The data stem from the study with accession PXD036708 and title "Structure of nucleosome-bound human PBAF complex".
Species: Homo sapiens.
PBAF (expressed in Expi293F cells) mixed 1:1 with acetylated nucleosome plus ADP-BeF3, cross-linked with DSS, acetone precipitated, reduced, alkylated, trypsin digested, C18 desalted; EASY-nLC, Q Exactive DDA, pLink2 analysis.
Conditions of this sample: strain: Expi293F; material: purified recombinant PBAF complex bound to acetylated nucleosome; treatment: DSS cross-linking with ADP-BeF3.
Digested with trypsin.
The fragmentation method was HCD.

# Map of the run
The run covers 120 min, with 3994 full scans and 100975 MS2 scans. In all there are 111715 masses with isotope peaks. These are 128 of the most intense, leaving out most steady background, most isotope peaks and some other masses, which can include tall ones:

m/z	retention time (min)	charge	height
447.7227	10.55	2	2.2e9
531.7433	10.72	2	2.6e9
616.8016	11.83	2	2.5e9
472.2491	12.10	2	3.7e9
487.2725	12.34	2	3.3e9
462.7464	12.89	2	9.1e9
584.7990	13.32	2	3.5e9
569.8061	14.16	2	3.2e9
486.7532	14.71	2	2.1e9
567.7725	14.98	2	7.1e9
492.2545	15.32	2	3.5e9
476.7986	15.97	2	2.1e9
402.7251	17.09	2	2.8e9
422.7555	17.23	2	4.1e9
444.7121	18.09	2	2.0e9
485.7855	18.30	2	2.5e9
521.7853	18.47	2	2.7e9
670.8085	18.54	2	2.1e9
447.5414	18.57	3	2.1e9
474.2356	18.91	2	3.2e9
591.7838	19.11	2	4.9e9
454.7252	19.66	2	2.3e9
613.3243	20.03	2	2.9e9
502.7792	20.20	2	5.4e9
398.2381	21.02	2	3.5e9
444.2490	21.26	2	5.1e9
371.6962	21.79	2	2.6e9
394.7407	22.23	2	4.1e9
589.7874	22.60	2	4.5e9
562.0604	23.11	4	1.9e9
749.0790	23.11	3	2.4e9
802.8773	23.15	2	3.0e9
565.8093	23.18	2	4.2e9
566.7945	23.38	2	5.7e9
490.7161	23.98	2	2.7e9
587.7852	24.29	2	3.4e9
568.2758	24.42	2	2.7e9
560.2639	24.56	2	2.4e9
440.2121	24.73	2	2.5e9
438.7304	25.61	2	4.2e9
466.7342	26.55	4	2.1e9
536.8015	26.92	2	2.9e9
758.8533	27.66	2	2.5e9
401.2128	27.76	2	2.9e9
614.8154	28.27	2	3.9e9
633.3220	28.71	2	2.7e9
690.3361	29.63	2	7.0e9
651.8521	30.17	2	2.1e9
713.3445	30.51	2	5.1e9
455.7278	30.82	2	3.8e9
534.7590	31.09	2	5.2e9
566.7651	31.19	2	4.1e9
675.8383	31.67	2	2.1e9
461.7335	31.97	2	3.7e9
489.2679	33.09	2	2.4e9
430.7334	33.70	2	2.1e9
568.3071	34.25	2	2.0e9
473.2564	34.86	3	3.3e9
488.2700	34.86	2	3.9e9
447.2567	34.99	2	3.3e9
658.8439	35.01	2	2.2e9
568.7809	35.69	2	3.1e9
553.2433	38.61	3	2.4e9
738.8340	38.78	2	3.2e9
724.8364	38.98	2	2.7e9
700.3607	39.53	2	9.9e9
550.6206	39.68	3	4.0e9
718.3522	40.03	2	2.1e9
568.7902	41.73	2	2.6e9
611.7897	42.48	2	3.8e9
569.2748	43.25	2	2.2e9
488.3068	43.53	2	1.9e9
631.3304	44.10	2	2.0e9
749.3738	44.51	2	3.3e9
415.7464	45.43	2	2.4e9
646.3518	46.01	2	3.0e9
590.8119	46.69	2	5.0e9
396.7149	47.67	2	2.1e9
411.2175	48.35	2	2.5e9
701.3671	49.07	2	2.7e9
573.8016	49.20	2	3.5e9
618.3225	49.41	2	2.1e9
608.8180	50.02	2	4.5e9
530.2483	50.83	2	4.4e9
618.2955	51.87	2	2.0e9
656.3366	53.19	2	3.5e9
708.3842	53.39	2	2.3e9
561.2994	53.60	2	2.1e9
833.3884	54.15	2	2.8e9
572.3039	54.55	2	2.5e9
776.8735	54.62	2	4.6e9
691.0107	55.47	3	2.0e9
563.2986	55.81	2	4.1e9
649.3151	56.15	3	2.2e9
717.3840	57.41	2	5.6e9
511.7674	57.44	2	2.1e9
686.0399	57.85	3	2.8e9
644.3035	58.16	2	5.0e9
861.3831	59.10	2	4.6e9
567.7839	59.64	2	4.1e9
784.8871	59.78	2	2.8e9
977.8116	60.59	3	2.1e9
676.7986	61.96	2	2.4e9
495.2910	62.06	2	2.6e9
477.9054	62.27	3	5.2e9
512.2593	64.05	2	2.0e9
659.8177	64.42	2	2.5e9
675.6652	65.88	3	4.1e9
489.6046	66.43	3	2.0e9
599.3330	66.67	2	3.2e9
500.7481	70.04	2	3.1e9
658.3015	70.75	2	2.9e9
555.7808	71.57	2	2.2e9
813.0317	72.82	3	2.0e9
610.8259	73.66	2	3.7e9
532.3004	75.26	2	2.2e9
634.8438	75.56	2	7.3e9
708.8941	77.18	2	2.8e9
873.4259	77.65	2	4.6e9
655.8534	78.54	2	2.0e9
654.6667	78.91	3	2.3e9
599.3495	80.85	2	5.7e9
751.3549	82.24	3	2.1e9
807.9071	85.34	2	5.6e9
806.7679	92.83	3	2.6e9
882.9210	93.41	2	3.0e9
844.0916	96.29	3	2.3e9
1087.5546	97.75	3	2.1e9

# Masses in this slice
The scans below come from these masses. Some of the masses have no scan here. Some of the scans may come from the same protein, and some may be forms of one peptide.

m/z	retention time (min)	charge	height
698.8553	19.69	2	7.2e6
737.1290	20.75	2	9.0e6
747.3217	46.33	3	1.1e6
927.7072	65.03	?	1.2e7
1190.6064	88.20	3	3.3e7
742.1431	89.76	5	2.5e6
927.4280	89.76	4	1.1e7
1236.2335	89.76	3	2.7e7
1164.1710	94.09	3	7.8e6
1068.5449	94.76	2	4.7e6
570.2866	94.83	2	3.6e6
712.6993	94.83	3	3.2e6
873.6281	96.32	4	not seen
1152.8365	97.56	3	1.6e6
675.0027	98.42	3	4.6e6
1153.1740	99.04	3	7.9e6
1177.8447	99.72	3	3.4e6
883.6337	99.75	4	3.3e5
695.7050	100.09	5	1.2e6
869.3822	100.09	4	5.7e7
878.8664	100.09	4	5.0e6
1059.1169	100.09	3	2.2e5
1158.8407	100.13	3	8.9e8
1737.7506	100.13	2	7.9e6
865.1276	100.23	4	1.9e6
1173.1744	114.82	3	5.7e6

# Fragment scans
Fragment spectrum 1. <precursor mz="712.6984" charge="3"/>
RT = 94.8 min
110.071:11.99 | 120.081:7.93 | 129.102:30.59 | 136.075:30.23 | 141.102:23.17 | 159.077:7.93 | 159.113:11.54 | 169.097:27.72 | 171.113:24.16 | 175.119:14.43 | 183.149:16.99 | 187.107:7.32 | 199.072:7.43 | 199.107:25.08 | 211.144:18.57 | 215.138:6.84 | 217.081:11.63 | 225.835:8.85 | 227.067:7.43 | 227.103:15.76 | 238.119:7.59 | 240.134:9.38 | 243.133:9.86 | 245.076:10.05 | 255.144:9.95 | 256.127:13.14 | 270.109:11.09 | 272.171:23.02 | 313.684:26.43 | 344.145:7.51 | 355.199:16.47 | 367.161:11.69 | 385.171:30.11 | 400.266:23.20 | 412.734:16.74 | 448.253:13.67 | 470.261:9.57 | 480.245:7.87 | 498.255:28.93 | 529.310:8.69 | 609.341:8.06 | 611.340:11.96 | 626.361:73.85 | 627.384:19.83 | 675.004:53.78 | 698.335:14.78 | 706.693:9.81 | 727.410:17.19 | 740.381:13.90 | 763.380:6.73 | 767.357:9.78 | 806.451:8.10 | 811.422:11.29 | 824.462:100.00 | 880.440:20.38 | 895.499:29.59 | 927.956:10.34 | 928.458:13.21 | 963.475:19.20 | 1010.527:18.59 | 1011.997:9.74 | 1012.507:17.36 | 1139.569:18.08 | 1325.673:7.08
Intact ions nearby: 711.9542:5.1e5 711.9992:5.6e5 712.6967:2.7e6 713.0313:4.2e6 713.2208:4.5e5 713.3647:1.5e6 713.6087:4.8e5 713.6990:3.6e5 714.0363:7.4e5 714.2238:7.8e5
Possible sequences: {"IPASEIEASVEDAPTPEKPR": "99%"}
Peaks accounted for:
175.12	y1+
272.17	y2+
400.27	y3+
529.31	y4+
626.36	y5+
313.68	y5++
727.41	y6+
824.46	y7+
412.73	y7++
895.50	y8+
448.25	y8++
1010.53	y9+
1139.57	y10+
1325.67	y12+
763.38	y14++
927.96	y17++
963.48	y18++
1012.00	y19++
675.00	y19+++
211.14	b2+
498.26	b5+
611.34	b6+
740.38	b7+
811.42	b8+
255.14	y2-NH3+
609.34	y5-NH3+
355.20	y6-H2O++
806.45	y7-H2O+
480.25	b5-H2O+
880.44	b9-H2O+
183.15	a2+
470.26	a5+
706.69	prec-H2O+++
141.10	internal-PA-CO
159.08	internal-AS
159.11	internal-SV-CO
169.10	internal-PA
171.11	internal-PT-CO
187.11	internal-SV
199.07	internal-SE-H2O
199.11	internal-PT
215.14	internal-EI-CO
217.08	internal-SE
227.07	internal-ED-H2O
227.10	internal-PE
238.12	internal-PAS-H2O
243.13	internal-EI
245.08	internal-ED
256.13	internal-PAS
344.15	internal-VED
385.17	internal-PASE
928.46	y17++ M+1

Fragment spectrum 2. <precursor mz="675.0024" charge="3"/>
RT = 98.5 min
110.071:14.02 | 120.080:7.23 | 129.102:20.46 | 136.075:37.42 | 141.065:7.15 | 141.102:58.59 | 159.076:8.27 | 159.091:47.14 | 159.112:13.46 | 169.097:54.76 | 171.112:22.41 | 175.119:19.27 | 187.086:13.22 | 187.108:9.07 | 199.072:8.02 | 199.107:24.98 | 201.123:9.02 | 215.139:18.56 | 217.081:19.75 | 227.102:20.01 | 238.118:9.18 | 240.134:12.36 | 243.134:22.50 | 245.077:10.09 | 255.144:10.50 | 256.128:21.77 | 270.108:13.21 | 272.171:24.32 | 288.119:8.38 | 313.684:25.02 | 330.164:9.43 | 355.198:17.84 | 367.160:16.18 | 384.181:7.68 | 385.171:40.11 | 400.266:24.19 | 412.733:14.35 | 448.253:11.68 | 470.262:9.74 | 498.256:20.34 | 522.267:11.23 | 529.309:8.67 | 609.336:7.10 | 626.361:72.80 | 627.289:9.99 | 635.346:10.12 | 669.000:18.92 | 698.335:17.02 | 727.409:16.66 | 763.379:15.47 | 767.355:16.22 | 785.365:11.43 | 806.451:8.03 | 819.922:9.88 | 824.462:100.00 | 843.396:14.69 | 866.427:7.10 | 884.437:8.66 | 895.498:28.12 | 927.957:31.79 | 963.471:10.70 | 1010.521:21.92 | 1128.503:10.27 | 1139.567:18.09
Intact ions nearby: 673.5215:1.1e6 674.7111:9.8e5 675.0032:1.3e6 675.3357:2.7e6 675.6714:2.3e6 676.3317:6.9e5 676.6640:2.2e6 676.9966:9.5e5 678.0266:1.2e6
Compared with scan 1, the neutral mass is about 113.09 Da lighter. The peaks in common include scan 1's y7++, y8+, y8++, y9+, y10+, y14++, y17++ and y18++. Shifted by that mass: scan 1's b5+ to 385.17 (b4+ here), b6+ to 498.26 (b5+ here), b8+ to 698.34 (b7+ here).
Possible sequences: {"PASEIEASVEDAPTPEKPR": "99%"}
Peaks accounted for:
175.12	y1+
272.17	y2+
400.27	y3+
529.31	y4+
626.36	y5+
313.68	y5++
727.41	y6+
824.46	y7+
412.73	y7++
895.50	y8+
448.25	y8++
1010.52	y9+
1139.57	y10+
763.38	y14++
819.92	y15++
927.96	y17++
963.47	y18++
169.10	b2+
256.13	b3+
385.17	b4+
498.26	b5+
698.34	b7+
785.37	b8+
884.44	b9+
1128.50	b11+
255.14	y2-NH3+
609.34	y5-NH3+
806.45	y7-H2O+
238.12	b3-H2O+
367.16	b4-H2O+
767.36	b8-H2O+
866.43	b9-H2O+
141.10	a2+
470.26	a5+
669.00	prec-H2O+++
141.07	internal-AS-H2O
159.08	internal-AS
159.11	internal-SV-CO
171.11	internal-PT-CO
187.11	internal-SV
199.07	internal-SE-H2O
199.11	internal-PT
215.14	internal-EI-CO
217.08	internal-SE
227.10	internal-PE
243.13	internal-EI
245.08	internal-ED
270.11	internal-ASE-H2O
288.12	internal-ASE
330.16	internal-SEI
355.20	internal-PEK

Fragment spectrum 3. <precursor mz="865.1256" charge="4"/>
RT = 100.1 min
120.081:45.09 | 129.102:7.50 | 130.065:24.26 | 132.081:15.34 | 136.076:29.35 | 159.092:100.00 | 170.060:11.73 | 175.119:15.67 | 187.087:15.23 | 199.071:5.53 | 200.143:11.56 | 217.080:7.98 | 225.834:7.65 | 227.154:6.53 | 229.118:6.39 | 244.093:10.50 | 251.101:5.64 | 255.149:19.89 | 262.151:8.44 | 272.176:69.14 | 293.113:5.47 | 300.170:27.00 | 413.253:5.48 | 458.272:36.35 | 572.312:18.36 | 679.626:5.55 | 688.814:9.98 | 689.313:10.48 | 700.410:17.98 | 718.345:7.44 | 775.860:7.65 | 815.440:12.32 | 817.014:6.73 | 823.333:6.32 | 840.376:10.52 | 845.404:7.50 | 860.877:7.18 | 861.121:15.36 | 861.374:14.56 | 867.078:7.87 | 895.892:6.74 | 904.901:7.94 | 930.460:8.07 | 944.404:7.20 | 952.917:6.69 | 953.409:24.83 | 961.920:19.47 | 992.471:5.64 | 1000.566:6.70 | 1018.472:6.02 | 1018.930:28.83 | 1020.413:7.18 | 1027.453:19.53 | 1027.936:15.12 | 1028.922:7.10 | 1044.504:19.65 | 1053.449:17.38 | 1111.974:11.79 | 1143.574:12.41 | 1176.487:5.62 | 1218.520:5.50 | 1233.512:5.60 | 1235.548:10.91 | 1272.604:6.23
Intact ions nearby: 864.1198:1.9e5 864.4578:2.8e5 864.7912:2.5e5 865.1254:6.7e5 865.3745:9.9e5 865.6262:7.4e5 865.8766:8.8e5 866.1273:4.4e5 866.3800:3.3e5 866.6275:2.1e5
Possible sequences: {"WILDTDTFNEWMN[Ammonia-loss]EEDYEVNDDKNPVSR": "75%"}
Peaks accounted for:
175.12	y1+
262.15	y2+
458.27	y4+
572.31	y5+
700.41	y6+
815.44	y7+
930.46	y8+
1044.50	y9+
1143.57	y10+
1272.60	y11+
718.35	y12++
775.86	y13++
840.38	y14++
904.90	y15++
953.41	y16++
1018.93	y17++
679.63	y17+++
1111.97	y18++
1176.49	y19++
1233.51	y20++
1053.45	y26+++
300.17	b2+
413.25	b3+
845.40	b7+
992.47	b8+
1235.55	b10+
895.89	y15-H2O++
944.40	y16-H2O++
1218.52	b10-NH3+
272.18	a2+
860.88	prec-NH3++++
199.07	internal-DT-H2O
217.08	internal-DT
229.12	internal-LD
244.09	internal-NE
293.11	internal-YE
120.08	imm. F
136.08	imm. Y
159.09	imm. W
861.12	prec-NH3++++ M+1
861.37	prec-NH3++++ M+2

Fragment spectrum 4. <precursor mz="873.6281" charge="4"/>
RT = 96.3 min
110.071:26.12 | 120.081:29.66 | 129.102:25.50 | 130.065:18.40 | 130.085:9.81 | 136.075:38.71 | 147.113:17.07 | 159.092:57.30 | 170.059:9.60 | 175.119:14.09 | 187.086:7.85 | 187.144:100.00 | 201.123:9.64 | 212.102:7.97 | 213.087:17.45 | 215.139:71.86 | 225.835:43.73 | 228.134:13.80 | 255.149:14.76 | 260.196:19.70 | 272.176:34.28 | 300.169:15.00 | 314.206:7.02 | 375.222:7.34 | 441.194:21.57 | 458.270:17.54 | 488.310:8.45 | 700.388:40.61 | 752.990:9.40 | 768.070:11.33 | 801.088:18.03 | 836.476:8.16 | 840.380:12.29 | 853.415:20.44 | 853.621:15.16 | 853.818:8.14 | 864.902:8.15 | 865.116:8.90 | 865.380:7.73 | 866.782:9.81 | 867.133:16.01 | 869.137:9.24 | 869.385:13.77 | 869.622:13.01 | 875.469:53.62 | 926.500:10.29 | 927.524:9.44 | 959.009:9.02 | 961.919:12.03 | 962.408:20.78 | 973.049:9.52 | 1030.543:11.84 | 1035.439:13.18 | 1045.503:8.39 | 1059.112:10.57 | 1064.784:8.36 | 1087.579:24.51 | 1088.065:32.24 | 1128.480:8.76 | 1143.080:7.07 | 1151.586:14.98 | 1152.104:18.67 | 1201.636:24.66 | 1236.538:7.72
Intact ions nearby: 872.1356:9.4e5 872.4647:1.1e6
Possible sequences: {"WILDTDTFNEWM[Oxidation]NEEDYEVNDDKNPVSR as its M+1 isotope": "70%", "WILDTDTFN[Deamidated]EWM[Oxidation]NEEDYEVNDDKNPVSR": "15%"}
A deamidated peptide is hard to tell from a heavier isotope of the unmodified one.
Peaks accounted for under the best match:
175.12	y1+
458.27	y4+
840.38	y14++
961.92	y16++
1035.44	y17++
1128.48	y18++
300.17	b2+
272.18	a2+
120.08	imm. F
136.08	imm. Y
159.09	imm. W

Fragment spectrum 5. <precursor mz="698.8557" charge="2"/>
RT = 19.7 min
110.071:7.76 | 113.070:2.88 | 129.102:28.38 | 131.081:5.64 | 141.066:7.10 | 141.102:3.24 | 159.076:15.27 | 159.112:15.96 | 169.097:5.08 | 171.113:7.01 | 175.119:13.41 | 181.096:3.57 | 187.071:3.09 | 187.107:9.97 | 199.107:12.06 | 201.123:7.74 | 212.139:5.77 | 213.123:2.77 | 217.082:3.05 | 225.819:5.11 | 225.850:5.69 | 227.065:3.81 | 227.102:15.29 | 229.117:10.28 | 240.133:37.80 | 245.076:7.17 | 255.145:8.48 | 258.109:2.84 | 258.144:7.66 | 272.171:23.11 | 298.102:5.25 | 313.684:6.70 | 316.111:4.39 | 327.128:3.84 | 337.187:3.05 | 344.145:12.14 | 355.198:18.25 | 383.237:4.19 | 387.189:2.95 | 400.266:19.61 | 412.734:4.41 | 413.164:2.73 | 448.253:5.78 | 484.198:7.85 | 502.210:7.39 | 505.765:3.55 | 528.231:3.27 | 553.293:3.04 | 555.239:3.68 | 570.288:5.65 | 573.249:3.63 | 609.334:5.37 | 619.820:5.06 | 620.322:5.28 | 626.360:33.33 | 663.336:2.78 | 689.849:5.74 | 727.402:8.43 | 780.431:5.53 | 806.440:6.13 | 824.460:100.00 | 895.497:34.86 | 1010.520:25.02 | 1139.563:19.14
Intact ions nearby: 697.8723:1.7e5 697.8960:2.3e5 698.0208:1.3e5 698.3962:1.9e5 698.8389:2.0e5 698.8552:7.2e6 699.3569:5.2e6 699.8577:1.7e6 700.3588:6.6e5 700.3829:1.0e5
Against scan 2, the neutral mass is about 626.29 Da lighter. The peaks in common include that scan's y5+, y6+, y7+, y7++, y8+, y8++, y9+ and y10+. Moved by the same mass: that scan's b8+ to 159.08 (b2+ here), b9+ to 258.14 (b3+ here), b11+ to 502.21 (b5+ here).
Possible sequences: {"ASVEDAPTPEKPR": "99%"}
Peaks accounted for:
175.12	y1+
272.17	y2+
400.27	y3+
626.36	y5+
727.40	y6+
824.46	y7+
412.73	y7++
895.50	y8+
448.25	y8++
1010.52	y9+
505.77	y9++
1139.56	y10+
570.29	y10++
619.82	y11++
663.34	y12++
159.08	b2+
258.14	b3+
387.19	b4+
502.21	b5+
573.25	b6+
255.15	y2-NH3+
383.24	y3-NH3+
609.33	y5-NH3+
355.20	y6-H2O++
141.07	b2-H2O+
240.13	b3-H2O+
484.20	b5-H2O+
555.24	b6-H2O+
131.08	a2+
689.85	prec-H2O++
141.10	internal-AP-CO
159.11	internal-SV-CO
169.10	internal-AP
171.11	internal-PT-CO
181.10	internal-PT-H2O
187.07	internal-DA
187.11	internal-SV
199.11	internal-PT
201.12	internal-VE-CO
217.08	internal-ED-CO
227.07	internal-ED-H2O
227.10	internal-PE
229.12	internal-VE
245.08	internal-ED
298.10	internal-EDA-H2O
316.11	internal-EDA
344.15	internal-VED
413.16	internal-EDAP
553.29	internal-PTPEK
620.32	y11++ M+1

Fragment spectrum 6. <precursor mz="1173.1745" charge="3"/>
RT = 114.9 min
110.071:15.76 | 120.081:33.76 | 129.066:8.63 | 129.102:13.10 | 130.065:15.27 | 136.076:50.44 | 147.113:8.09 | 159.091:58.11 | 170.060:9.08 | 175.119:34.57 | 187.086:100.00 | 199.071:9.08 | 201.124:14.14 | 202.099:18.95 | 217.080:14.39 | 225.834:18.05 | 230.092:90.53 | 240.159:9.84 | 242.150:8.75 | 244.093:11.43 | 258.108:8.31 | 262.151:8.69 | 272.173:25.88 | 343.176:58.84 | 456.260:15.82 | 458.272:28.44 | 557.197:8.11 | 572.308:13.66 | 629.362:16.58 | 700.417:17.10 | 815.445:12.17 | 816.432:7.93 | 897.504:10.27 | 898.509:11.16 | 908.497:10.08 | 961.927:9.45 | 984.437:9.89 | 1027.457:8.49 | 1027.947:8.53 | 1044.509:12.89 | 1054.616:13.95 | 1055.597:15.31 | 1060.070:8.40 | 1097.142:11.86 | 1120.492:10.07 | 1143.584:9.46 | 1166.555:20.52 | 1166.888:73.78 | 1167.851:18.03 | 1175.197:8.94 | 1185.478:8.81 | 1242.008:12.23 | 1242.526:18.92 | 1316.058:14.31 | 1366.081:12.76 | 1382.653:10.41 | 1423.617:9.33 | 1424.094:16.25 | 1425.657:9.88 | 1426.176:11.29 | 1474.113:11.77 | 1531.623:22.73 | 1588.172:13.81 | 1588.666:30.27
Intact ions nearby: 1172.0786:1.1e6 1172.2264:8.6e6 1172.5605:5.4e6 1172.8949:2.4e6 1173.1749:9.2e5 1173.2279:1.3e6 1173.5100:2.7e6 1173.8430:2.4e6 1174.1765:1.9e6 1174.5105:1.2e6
Possible sequences: {"[Carbamyl]-WILDTDTFNEWMNEEDYEVNDDKNPVSR": "80%"}
Peaks accounted for:
175.12	y1+
262.15	y2+
458.27	y4+
572.31	y5+
700.42	y6+
815.45	y7+
1044.51	y9+
1143.58	y10+
961.93	y16++
1027.46	y17++
1120.49	y18++
1242.01	y20++
1366.08	y22++
1423.62	y23++
1474.11	y24++
1531.62	y25++
1588.17	y26++
230.09	b1+
343.18	b2+
456.26	b3+
202.10	a1+
199.07	internal-DT-H2O
217.08	internal-DT
244.09	internal-NE
120.08	imm. F
136.08	imm. Y
159.09	imm. W
1588.67	y26++ M+1

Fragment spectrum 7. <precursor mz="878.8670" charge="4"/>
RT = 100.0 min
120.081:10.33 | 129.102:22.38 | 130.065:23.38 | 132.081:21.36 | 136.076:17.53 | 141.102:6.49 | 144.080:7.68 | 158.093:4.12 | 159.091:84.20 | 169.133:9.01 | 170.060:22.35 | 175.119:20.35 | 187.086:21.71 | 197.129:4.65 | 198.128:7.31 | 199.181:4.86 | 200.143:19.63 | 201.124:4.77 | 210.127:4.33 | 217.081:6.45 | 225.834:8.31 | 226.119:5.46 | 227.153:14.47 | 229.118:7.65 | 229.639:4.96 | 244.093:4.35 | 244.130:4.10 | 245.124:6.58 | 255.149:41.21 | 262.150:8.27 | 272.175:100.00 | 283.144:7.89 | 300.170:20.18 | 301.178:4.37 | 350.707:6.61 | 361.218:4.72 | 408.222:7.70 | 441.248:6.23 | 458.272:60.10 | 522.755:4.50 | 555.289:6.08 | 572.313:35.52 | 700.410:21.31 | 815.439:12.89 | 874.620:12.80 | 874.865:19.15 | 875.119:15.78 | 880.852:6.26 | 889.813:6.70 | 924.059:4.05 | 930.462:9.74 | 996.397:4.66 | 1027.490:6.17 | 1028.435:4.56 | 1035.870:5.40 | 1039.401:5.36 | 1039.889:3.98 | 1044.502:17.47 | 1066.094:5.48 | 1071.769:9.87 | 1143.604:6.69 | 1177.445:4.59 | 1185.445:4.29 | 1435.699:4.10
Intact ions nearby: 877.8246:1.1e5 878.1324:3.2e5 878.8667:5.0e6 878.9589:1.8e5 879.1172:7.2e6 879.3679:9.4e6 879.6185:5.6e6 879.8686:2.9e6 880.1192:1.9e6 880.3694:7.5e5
Possible sequences: {"WILDTDTFNEWMNEEDYEVNDDKNPVSR plus a calcium ion in place of two protons (+37.947 Da), site not determined": "40%"}
Peaks accounted for:
175.12	y1+
262.15	y2+
361.22	y3+
458.27	y4+
229.64	y4++
572.31	y5+
700.41	y6+
350.71	y6++
815.44	y7+
408.22	y7++
930.46	y8+
1044.50	y9+
522.76	y9++
1071.77	y26+++
300.17	b2+
158.09	y1-NH3+
245.12	y2-NH3+
441.25	y4-NH3+
555.29	y5-NH3+
1027.49	y9-NH3+
272.18	a2+
874.62	prec-NH3++++
169.13	internal-PV-CO
197.13	internal-PV
201.12	internal-LD-CO
217.08	internal-DT
229.12	internal-LD
244.09	internal-NE
244.13	internal-DK
120.08	imm. F
136.08	imm. Y
159.09	imm. W
874.87	prec-NH3++++ M+1
875.12	prec-NH3++++ M+2

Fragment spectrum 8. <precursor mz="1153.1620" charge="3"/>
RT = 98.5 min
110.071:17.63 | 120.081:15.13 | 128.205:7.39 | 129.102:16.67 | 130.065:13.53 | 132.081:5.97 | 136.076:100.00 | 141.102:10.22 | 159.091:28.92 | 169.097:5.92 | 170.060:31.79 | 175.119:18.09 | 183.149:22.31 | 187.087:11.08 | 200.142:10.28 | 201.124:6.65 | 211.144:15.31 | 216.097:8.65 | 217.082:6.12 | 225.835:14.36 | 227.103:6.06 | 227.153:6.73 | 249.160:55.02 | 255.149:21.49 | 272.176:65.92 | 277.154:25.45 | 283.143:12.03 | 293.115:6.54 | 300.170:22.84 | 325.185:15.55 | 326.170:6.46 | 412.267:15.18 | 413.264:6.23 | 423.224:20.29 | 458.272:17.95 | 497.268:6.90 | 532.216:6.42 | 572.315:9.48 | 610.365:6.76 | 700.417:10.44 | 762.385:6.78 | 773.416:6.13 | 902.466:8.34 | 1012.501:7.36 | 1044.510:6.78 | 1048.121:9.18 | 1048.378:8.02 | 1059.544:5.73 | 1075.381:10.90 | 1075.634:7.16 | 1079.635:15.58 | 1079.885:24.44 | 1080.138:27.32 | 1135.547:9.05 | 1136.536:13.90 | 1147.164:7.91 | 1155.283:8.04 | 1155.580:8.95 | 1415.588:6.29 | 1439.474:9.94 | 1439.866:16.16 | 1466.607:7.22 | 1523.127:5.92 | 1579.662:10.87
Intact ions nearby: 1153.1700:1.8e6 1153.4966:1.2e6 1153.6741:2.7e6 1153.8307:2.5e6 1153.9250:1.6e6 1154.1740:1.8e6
Possible sequences: {"WILDTDTFN[Ammonia-loss]EWMNEEDYEVNDDKNPVSR": "15%", "WILDTDTFNEWMN[Ammonia-loss]EEDYEVNDDKNPVSR": "15%"}
Positional isomers that this scan does not fully resolve.
Peaks accounted for under the best match:
175.12	y1+
458.27	y4+
572.32	y5+
700.42	y6+
1044.51	y9+
1523.13	y25++
1579.66	y26++
300.17	b2+
272.18	a2+
1147.16	prec-H2O+++
120.08	imm. F
136.08	imm. Y
159.09	imm. W

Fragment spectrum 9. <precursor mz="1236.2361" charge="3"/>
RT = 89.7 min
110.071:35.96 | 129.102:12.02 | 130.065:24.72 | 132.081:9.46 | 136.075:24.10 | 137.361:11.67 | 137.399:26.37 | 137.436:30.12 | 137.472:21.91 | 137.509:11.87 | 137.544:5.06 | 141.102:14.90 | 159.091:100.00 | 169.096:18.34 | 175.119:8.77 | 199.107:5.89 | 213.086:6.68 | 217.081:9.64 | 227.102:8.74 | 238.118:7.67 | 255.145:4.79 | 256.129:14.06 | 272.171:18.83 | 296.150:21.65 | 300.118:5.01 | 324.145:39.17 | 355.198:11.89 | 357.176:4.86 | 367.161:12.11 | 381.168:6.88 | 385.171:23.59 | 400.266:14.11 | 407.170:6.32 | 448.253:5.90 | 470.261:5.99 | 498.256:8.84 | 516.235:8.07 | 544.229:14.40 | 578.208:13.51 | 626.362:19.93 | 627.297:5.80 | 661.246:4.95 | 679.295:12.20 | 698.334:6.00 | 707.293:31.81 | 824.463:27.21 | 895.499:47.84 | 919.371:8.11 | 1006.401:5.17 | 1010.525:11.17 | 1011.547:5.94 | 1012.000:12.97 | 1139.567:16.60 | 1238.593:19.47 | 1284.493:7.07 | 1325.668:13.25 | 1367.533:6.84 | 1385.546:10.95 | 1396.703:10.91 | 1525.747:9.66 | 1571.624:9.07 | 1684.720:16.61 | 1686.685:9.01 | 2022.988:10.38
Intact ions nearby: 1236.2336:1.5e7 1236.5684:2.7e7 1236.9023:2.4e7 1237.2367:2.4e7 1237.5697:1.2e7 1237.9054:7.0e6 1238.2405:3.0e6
Against scan 1, this peptide measures about 1570.61 Da heavier. Shared peaks include that scan's y5+, y7+, y8+, y8++, y9+, y10+, y12+ and y19++.
Possible sequences: {"HWGYYPDSYDTWIPASEIEASVEDAPTPEKPR": "99%"}
Peaks accounted for:
175.12	y1+
272.17	y2+
400.27	y3+
626.36	y5+
824.46	y7+
895.50	y8+
448.25	y8++
1010.53	y9+
1139.57	y10+
1325.67	y12+
1396.70	y13+
1525.75	y14+
2022.99	y19+
1012.00	y19++
324.15	b2+
381.17	b3+
544.23	b4+
707.29	b5+
919.37	b7+
1006.40	b8+
1284.49	b10+
1385.55	b11+
1571.62	b12+
255.15	y2-NH3+
1367.53	b11-H2O+
296.15	a2+
516.24	a4+
679.30	a5+
141.10	internal-PA-CO
169.10	internal-PA
199.11	internal-PT
213.09	internal-PD
217.08	internal-DT
227.10	internal-PE
238.12	internal-PAS-H2O
256.13	internal-PAS
300.12	internal-PDS
355.20	internal-PEK
385.17	internal-PASE
407.17	internal-WGY
498.26	internal-PASEI
578.21	internal-PDSYD
627.30	internal-PASEIE
110.07	imm. H
136.08	imm. Y
159.09	imm. W

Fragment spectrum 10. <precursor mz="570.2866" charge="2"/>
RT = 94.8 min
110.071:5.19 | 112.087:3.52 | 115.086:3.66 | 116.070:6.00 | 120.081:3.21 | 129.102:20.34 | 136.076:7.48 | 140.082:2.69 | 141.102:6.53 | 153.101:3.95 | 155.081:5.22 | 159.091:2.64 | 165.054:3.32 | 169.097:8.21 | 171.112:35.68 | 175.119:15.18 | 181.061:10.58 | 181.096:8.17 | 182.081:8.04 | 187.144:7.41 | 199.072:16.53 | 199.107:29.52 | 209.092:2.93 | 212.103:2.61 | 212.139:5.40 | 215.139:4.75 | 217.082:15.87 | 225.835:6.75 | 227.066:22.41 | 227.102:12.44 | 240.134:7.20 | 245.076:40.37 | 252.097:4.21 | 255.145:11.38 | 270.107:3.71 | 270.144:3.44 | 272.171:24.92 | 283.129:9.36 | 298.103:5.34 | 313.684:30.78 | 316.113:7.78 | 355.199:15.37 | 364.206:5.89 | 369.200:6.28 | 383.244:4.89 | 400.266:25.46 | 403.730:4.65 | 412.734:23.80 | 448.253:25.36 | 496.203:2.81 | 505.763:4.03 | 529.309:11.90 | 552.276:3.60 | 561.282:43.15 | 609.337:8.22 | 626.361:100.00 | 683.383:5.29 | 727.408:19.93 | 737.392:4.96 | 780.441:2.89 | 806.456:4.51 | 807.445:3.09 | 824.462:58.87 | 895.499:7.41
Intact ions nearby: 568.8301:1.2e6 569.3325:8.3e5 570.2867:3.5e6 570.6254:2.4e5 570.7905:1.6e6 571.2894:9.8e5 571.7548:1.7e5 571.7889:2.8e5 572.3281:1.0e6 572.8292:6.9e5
Against scan 5, this peptide measures about 257.14 Da lighter. Recurring here: scan 5's y3+, y5+, y6+, y7+, y7++, y8+, y8++ and y9++. Moved by the same mass: scan 5's b5+ to 245.08 (b2+ here), b6+ to 316.11 (b3+ here).
Possible sequences: {"EDAPTPEKPR": "99%"}
Peaks accounted for:
175.12	y1+
272.17	y2+
400.27	y3+
529.31	y4+
626.36	y5+
313.68	y5++
727.41	y6+
364.21	y6++
824.46	y7+
412.73	y7++
895.50	y8+
448.25	y8++
505.76	y9++
245.08	b2+
316.11	b3+
255.15	y2-NH3+
609.34	y5-NH3+
355.20	y6-H2O++
806.46	y7-H2O+
403.73	y7-H2O++
227.07	b2-H2O+
298.10	b3-H2O+
496.20	b5-H2O+
217.08	a2+
561.28	prec-H2O++
141.10	internal-AP-CO
169.10	internal-AP
171.11	internal-PT-CO
181.10	internal-PT-H2O
199.11	internal-PT
209.09	internal-PE-H2O
227.10	internal-PE
270.14	internal-APT
112.09	imm. R-NH3

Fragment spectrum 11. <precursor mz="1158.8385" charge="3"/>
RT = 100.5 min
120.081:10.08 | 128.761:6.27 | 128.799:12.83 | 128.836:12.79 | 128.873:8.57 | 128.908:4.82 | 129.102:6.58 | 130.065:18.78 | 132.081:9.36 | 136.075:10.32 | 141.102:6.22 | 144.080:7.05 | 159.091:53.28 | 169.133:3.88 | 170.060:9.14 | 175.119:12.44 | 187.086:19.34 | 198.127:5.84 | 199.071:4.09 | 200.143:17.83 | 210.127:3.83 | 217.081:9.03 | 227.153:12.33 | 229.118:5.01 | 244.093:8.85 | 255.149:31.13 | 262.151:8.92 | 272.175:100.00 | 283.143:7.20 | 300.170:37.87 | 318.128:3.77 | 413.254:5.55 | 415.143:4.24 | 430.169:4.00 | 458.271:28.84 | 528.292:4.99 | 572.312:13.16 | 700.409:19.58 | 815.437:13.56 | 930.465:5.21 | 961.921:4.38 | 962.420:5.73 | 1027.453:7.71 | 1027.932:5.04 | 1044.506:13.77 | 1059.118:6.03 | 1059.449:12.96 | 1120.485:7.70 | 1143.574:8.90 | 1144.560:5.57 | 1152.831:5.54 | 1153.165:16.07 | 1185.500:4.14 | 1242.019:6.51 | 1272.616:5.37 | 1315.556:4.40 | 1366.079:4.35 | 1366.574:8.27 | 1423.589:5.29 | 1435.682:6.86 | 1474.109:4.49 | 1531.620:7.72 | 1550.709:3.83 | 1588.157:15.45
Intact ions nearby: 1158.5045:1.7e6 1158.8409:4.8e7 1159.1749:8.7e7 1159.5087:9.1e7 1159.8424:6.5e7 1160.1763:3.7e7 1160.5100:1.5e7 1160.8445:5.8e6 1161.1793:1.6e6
Possible sequences: {"WILDTDTFNEWMNEEDYEVNDDKNPVSR": "99%"}
Peaks accounted for:
175.12	y1+
262.15	y2+
458.27	y4+
572.31	y5+
700.41	y6+
815.44	y7+
930.47	y8+
1044.51	y9+
1143.57	y10+
1272.62	y11+
1435.68	y12+
1550.71	y13+
961.92	y16++
1027.45	y17++
1120.49	y18++
1242.02	y20++
1315.56	y21++
1366.08	y22++
1423.59	y23++
1474.11	y24++
1531.62	y25++
1588.16	y26++
1059.12	y26+++
300.17	b2+
413.25	b3+
272.18	a2+
1152.83	prec-H2O+++
1153.17	prec-NH3+++
199.07	internal-DT-H2O
217.08	internal-DT
229.12	internal-LD
244.09	internal-NE
318.13	internal-WM
430.17	internal-NEW
120.08	imm. F
136.08	imm. Y
159.09	imm. W
962.42	y16++ M+1
1059.45	y26+++ M+1
1366.57	y22++ M+1

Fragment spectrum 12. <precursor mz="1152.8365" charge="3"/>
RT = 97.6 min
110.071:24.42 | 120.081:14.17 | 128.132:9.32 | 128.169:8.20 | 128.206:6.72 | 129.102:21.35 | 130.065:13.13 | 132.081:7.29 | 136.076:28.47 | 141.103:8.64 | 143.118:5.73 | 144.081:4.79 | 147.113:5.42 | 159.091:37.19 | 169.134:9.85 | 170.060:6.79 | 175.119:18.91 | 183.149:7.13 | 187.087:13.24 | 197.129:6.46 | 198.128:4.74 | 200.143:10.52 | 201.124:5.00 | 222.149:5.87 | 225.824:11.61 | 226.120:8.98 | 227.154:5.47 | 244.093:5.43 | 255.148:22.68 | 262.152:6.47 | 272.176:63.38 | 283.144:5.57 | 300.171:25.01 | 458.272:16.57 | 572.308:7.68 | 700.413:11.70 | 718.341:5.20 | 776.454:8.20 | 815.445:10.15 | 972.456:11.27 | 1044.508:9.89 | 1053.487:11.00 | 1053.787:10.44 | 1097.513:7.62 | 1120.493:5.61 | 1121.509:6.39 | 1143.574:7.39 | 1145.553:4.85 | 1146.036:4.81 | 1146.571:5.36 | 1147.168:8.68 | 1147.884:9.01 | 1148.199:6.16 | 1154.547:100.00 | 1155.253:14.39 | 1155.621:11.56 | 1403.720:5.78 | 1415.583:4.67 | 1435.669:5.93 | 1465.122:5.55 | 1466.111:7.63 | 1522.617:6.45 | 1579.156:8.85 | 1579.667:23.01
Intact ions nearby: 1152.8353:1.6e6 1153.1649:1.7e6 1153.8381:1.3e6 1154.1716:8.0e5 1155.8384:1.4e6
Possible sequences: {"WILDTD[Dehydrated]TFNEWMNEEDYEVNDDKNPVSR": "10%", "WILDT[Dehydrated]DTFNEWMNEEDYEVNDDKNPVSR": "10%", "WILDTDT[Dehydrated]FNEWMNEEDYEVNDDKNPVSR": "10%", "WILDTDTFNE[Dehydrated]WMNEEDYEVNDDKNPVSR": "5%"}
Positional isomers that this scan does not fully resolve.
Peaks accounted for under the best match:
175.12	y1+
262.15	y2+
458.27	y4+
572.31	y5+
700.41	y6+
815.45	y7+
1044.51	y9+
1143.57	y10+
1435.67	y12+
718.34	y12++
1120.49	y18++
1465.12	y24++
1522.62	y25++
1579.16	y26++
300.17	b2+
272.18	a2+
1147.17	prec-NH3+++
120.08	imm. F
136.08	imm. Y
159.09	imm. W
1579.67	y26++ M+1

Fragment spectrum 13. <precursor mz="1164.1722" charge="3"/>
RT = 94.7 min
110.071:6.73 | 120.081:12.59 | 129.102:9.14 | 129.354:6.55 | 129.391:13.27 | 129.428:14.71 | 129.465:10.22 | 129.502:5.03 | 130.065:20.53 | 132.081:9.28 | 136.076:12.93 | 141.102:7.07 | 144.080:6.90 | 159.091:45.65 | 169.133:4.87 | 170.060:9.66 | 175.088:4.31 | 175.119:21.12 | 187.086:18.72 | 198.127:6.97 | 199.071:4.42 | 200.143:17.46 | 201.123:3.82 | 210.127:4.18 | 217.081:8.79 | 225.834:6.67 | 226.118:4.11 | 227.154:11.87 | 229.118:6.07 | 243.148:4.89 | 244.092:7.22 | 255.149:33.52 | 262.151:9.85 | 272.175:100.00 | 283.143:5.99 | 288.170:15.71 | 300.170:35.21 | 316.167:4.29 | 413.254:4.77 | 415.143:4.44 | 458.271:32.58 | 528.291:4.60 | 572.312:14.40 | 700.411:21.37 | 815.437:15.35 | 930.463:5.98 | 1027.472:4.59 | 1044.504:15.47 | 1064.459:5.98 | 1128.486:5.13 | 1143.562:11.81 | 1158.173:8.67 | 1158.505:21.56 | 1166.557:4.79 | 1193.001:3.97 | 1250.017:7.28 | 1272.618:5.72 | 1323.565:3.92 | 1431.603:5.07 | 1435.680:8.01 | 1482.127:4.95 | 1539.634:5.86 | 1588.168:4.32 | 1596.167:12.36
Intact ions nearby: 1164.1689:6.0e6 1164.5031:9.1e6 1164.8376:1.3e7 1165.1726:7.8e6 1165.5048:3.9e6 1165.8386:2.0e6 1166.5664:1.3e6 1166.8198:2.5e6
Relative to scan 11, the neutral mass is about 16.00 Da heavier. Recurring here: scan 11's y5+, y6+, y7+, y8+, y9+, y10+, y11+ and y12+. Moved by the same mass, divided by the ion's charge: scan 11's y18++ to 1128.49, y20++ to 1250.02, y21++ to 1323.57, y23++ to 1431.60, y24++ to 1482.13.
Possible sequences: {"WILDTDTFNEWM[Oxidation]NEEDYEVNDDKNPVSR": "98%"}
Peaks accounted for:
175.12	y1+
262.15	y2+
458.27	y4+
572.31	y5+
700.41	y6+
815.44	y7+
930.46	y8+
1044.50	y9+
1143.56	y10+
1272.62	y11+
1435.68	y12+
1128.49	y18++
1193.00	y19++
1250.02	y20++
1323.57	y21++
1431.60	y23++
1482.13	y24++
1539.63	y25++
1596.17	y26++
300.17	b2+
413.25	b3+
1027.47	y9-NH3+
272.18	a2+
1158.17	prec-H2O+++
1158.51	prec-NH3+++
199.07	internal-DT-H2O
201.12	internal-LD-CO
217.08	internal-DT
229.12	internal-LD
244.09	internal-NE
120.08	imm. F
136.08	imm. Y
159.09	imm. W

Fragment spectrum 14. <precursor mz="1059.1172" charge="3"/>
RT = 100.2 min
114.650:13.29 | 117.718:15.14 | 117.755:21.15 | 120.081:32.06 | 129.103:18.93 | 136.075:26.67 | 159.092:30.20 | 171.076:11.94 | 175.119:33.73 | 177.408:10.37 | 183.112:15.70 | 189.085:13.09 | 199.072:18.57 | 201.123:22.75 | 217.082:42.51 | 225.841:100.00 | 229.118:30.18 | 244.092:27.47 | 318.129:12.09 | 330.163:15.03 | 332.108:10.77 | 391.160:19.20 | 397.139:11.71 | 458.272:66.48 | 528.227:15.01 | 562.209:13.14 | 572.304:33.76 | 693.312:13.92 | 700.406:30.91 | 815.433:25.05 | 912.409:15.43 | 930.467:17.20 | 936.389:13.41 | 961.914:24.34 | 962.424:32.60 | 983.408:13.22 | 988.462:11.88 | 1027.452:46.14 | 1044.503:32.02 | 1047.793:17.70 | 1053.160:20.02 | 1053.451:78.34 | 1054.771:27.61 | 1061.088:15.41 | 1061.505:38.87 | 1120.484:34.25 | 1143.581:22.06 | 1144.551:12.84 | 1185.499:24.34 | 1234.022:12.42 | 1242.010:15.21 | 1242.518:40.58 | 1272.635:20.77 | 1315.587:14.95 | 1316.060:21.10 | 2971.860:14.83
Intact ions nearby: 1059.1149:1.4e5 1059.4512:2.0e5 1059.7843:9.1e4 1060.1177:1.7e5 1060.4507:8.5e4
Relative to scan 11, the neutral mass is about 299.16 Da lighter. Shared peaks include that scan's y8+, y9+, y10+, y11+, y16++, y17++, y18++ and y20++.
Possible sequences: {"LDTDTFNEWMNEEDYEVNDDKNPVSR": "99%"}
Peaks accounted for:
175.12	y1+
458.27	y4+
572.30	y5+
700.41	y6+
815.43	y7+
930.47	y8+
1044.50	y9+
1143.58	y10+
1272.64	y11+
961.91	y16++
1027.45	y17++
1120.48	y18++
1242.01	y20++
229.12	b2+
330.16	b3+
693.31	b6+
936.39	b8+
528.23	b5-H2O+
201.12	a2+
1053.45	prec-NH3+++
189.09	internal-DT-CO
199.07	internal-DT-H2O
217.08	internal-DT
244.09	internal-NE
318.13	internal-WM
332.11	internal-DTD
391.16	internal-FNE
120.08	imm. F
136.08	imm. Y
159.09	imm. W
962.42	y16++ M+1
1242.52	y20++ M+1

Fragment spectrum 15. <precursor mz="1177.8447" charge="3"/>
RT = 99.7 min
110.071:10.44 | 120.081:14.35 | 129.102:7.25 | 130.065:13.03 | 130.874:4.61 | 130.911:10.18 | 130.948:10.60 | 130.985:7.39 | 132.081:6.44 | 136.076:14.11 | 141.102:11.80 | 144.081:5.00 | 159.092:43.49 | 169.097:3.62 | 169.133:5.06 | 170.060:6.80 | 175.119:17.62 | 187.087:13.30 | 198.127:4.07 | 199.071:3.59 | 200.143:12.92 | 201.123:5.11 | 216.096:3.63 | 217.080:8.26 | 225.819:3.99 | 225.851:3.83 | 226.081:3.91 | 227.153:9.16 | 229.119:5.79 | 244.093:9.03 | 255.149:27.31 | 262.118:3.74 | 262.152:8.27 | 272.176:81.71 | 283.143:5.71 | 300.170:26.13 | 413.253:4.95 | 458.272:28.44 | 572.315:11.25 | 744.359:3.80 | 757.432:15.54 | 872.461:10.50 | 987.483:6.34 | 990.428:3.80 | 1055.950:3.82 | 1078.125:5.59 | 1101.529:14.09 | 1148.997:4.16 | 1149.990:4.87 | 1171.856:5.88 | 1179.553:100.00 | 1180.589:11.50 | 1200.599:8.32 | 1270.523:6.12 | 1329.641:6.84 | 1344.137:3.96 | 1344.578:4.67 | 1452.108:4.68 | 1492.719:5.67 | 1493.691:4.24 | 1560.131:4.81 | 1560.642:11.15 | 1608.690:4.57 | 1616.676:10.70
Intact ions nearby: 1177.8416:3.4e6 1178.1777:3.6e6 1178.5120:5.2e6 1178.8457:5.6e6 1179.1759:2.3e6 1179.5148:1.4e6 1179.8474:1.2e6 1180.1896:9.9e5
Relative to scan 11, the neutral mass is about 57.02 Da heavier. Recurring here: scan 11's b2+, b3+, y1+, y2+, y4+ and y5+. Moved by the same mass: that scan's y6+ to 757.43, y7+ to 872.46, y8+ to 987.48, y9+ to 1101.53, y10+ to 1200.60.
Possible sequences: {"WILDTDTFNEWMNEEDYEVNDDK[Carbamidomethyl]NPVSR": "90%"}
Peaks accounted for:
175.12	y1+
262.15	y2+
458.27	y4+
572.32	y5+
757.43	y6+
872.46	y7+
987.48	y8+
1101.53	y9+
1200.60	y10+
1329.64	y11+
1492.72	y12+
990.43	y16++
1055.95	y17++
1149.00	y18++
1270.52	y20++
1452.11	y23++
1560.13	y25++
1616.68	y26++
1078.13	y26+++
300.17	b2+
413.25	b3+
744.36	b6+
272.18	a2+
1171.86	prec-H2O+++
199.07	internal-DT-H2O
201.12	internal-LD-CO
216.10	internal-NE-CO
217.08	internal-DT
226.08	internal-NE-H2O
229.12	internal-LD
244.09	internal-NE
262.12	internal-FN
120.08	imm. F
136.08	imm. Y
159.09	imm. W
1560.64	y25++ M+1

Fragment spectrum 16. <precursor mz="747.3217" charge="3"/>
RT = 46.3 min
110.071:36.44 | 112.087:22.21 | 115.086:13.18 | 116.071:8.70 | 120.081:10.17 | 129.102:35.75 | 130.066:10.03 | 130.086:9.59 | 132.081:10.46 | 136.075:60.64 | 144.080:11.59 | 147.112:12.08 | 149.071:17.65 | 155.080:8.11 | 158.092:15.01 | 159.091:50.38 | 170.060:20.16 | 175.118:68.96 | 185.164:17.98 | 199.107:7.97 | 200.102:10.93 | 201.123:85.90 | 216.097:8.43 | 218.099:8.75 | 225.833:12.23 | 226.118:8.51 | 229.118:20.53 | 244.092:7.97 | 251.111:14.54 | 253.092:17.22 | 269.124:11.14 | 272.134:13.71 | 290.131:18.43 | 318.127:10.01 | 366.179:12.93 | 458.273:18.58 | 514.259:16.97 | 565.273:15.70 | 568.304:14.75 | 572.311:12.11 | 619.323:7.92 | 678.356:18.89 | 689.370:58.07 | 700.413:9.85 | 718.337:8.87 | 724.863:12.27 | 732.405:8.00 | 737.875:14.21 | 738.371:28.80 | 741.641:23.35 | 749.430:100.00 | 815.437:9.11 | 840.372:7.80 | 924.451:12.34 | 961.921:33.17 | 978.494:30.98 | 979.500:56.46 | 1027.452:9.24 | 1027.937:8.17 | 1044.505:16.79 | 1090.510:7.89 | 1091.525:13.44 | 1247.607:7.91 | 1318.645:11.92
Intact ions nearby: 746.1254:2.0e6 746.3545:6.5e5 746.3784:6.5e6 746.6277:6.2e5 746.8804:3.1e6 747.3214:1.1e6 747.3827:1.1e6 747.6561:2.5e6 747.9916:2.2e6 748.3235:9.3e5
Relative to scan 14, the neutral mass is about 935.39 Da lighter. Shared peaks include that scan's y1+, y4+, y5+, y6+, y7+, y9+, y16++ and y17++.
Possible sequences: {"WMNEEDYEVNDDKNPVSR": "99%"}
Peaks accounted for:
175.12	y1+
458.27	y4+
572.31	y5+
700.41	y6+
815.44	y7+
1044.51	y9+
718.34	y12++
840.37	y14++
961.92	y16++
1027.45	y17++
318.13	b2+
158.09	y1-NH3+
290.13	a2+
741.64	prec-NH3+++
112.09	imm. R-NH3
136.08	imm. Y
159.09	imm. W

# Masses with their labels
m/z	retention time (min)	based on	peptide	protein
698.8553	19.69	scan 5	ASVEDAPTPEKPR	SMARCC2
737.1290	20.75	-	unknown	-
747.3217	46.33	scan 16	WMNEEDYEVNDDKNPVSR	SMARCC2
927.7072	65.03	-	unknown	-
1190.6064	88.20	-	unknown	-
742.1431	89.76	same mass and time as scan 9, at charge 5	HWGYYPDSYDTWIPASEIEASVEDAPTPEKPR	SMARCC2
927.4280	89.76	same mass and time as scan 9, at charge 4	HWGYYPDSYDTWIPASEIEASVEDAPTPEKPR	SMARCC2
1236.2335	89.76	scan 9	HWGYYPDSYDTWIPASEIEASVEDAPTPEKPR	SMARCC2
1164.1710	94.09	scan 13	WILDTDTFNEWM[Oxidation]NEEDYEVNDDKNPVSR	SMARCC2
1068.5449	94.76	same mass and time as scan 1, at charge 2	IPASEIEASVEDAPTPEKPR	SMARCC2
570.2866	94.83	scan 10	EDAPTPEKPR	SMARCC2
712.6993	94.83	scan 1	IPASEIEASVEDAPTPEKPR	SMARCC2
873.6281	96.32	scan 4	WILDTDTFNEWM[Oxidation]NEEDYEVNDDKNPVSR as its M+1 isotope (uncertain)	SMARCC2
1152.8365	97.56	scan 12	WILDTD[Dehydrated]TFNEWMNEEDYEVNDDKNPVSR (only a guess)	SMARCC2, if the peptide is right
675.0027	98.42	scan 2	PASEIEASVEDAPTPEKPR	SMARCC2
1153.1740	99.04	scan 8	WILDTDTFN[Ammonia-loss]EWMNEEDYEVNDDKNPVSR (only a guess)	SMARCC2, if the peptide is right
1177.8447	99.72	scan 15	WILDTDTFNEWMNEEDYEVNDDK[Carbamidomethyl]NPVSR	SMARCC2
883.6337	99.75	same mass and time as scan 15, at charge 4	WILDTDTFNEWMNEEDYEVNDDK[Carbamidomethyl]NPVSR	SMARCC2
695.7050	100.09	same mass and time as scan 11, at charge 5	WILDTDTFNEWMNEEDYEVNDDKNPVSR	SMARCC2
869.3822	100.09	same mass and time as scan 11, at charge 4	WILDTDTFNEWMNEEDYEVNDDKNPVSR	SMARCC2
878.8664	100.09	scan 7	WILDTDTFNEWMNEEDYEVNDDKNPVSR, carrying a calcium ion in place of two protons (+37.947 Da) at an undetermined site (only a guess)	SMARCC2, if the peptide is right
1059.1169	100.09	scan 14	LDTDTFNEWMNEEDYEVNDDKNPVSR	SMARCC2
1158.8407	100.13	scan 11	WILDTDTFNEWMNEEDYEVNDDKNPVSR	SMARCC2
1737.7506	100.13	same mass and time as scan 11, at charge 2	WILDTDTFNEWMNEEDYEVNDDKNPVSR	SMARCC2
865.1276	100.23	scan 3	WILDTDTFNEWMN[Ammonia-loss]EEDYEVNDDKNPVSR (uncertain)	SMARCC2, if the peptide is right
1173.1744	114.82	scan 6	[Carbamyl]-WILDTDTFNEWMNEEDYEVNDDKNPVSR (uncertain)	SMARCC2, if the peptide is right

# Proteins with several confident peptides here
- Scans 1, 2, 4, 5, 9, 10, 11, 13, 14, 15 and 16: 8 peptides of SWI/SNF complex subunit SMARCC2 (SMARCC2, Q8TAQ2). These scans cover residues 204-235 and 241-268 of its 1214 residues. Scans 3, 6, 7, 8 and 12 may belong here too.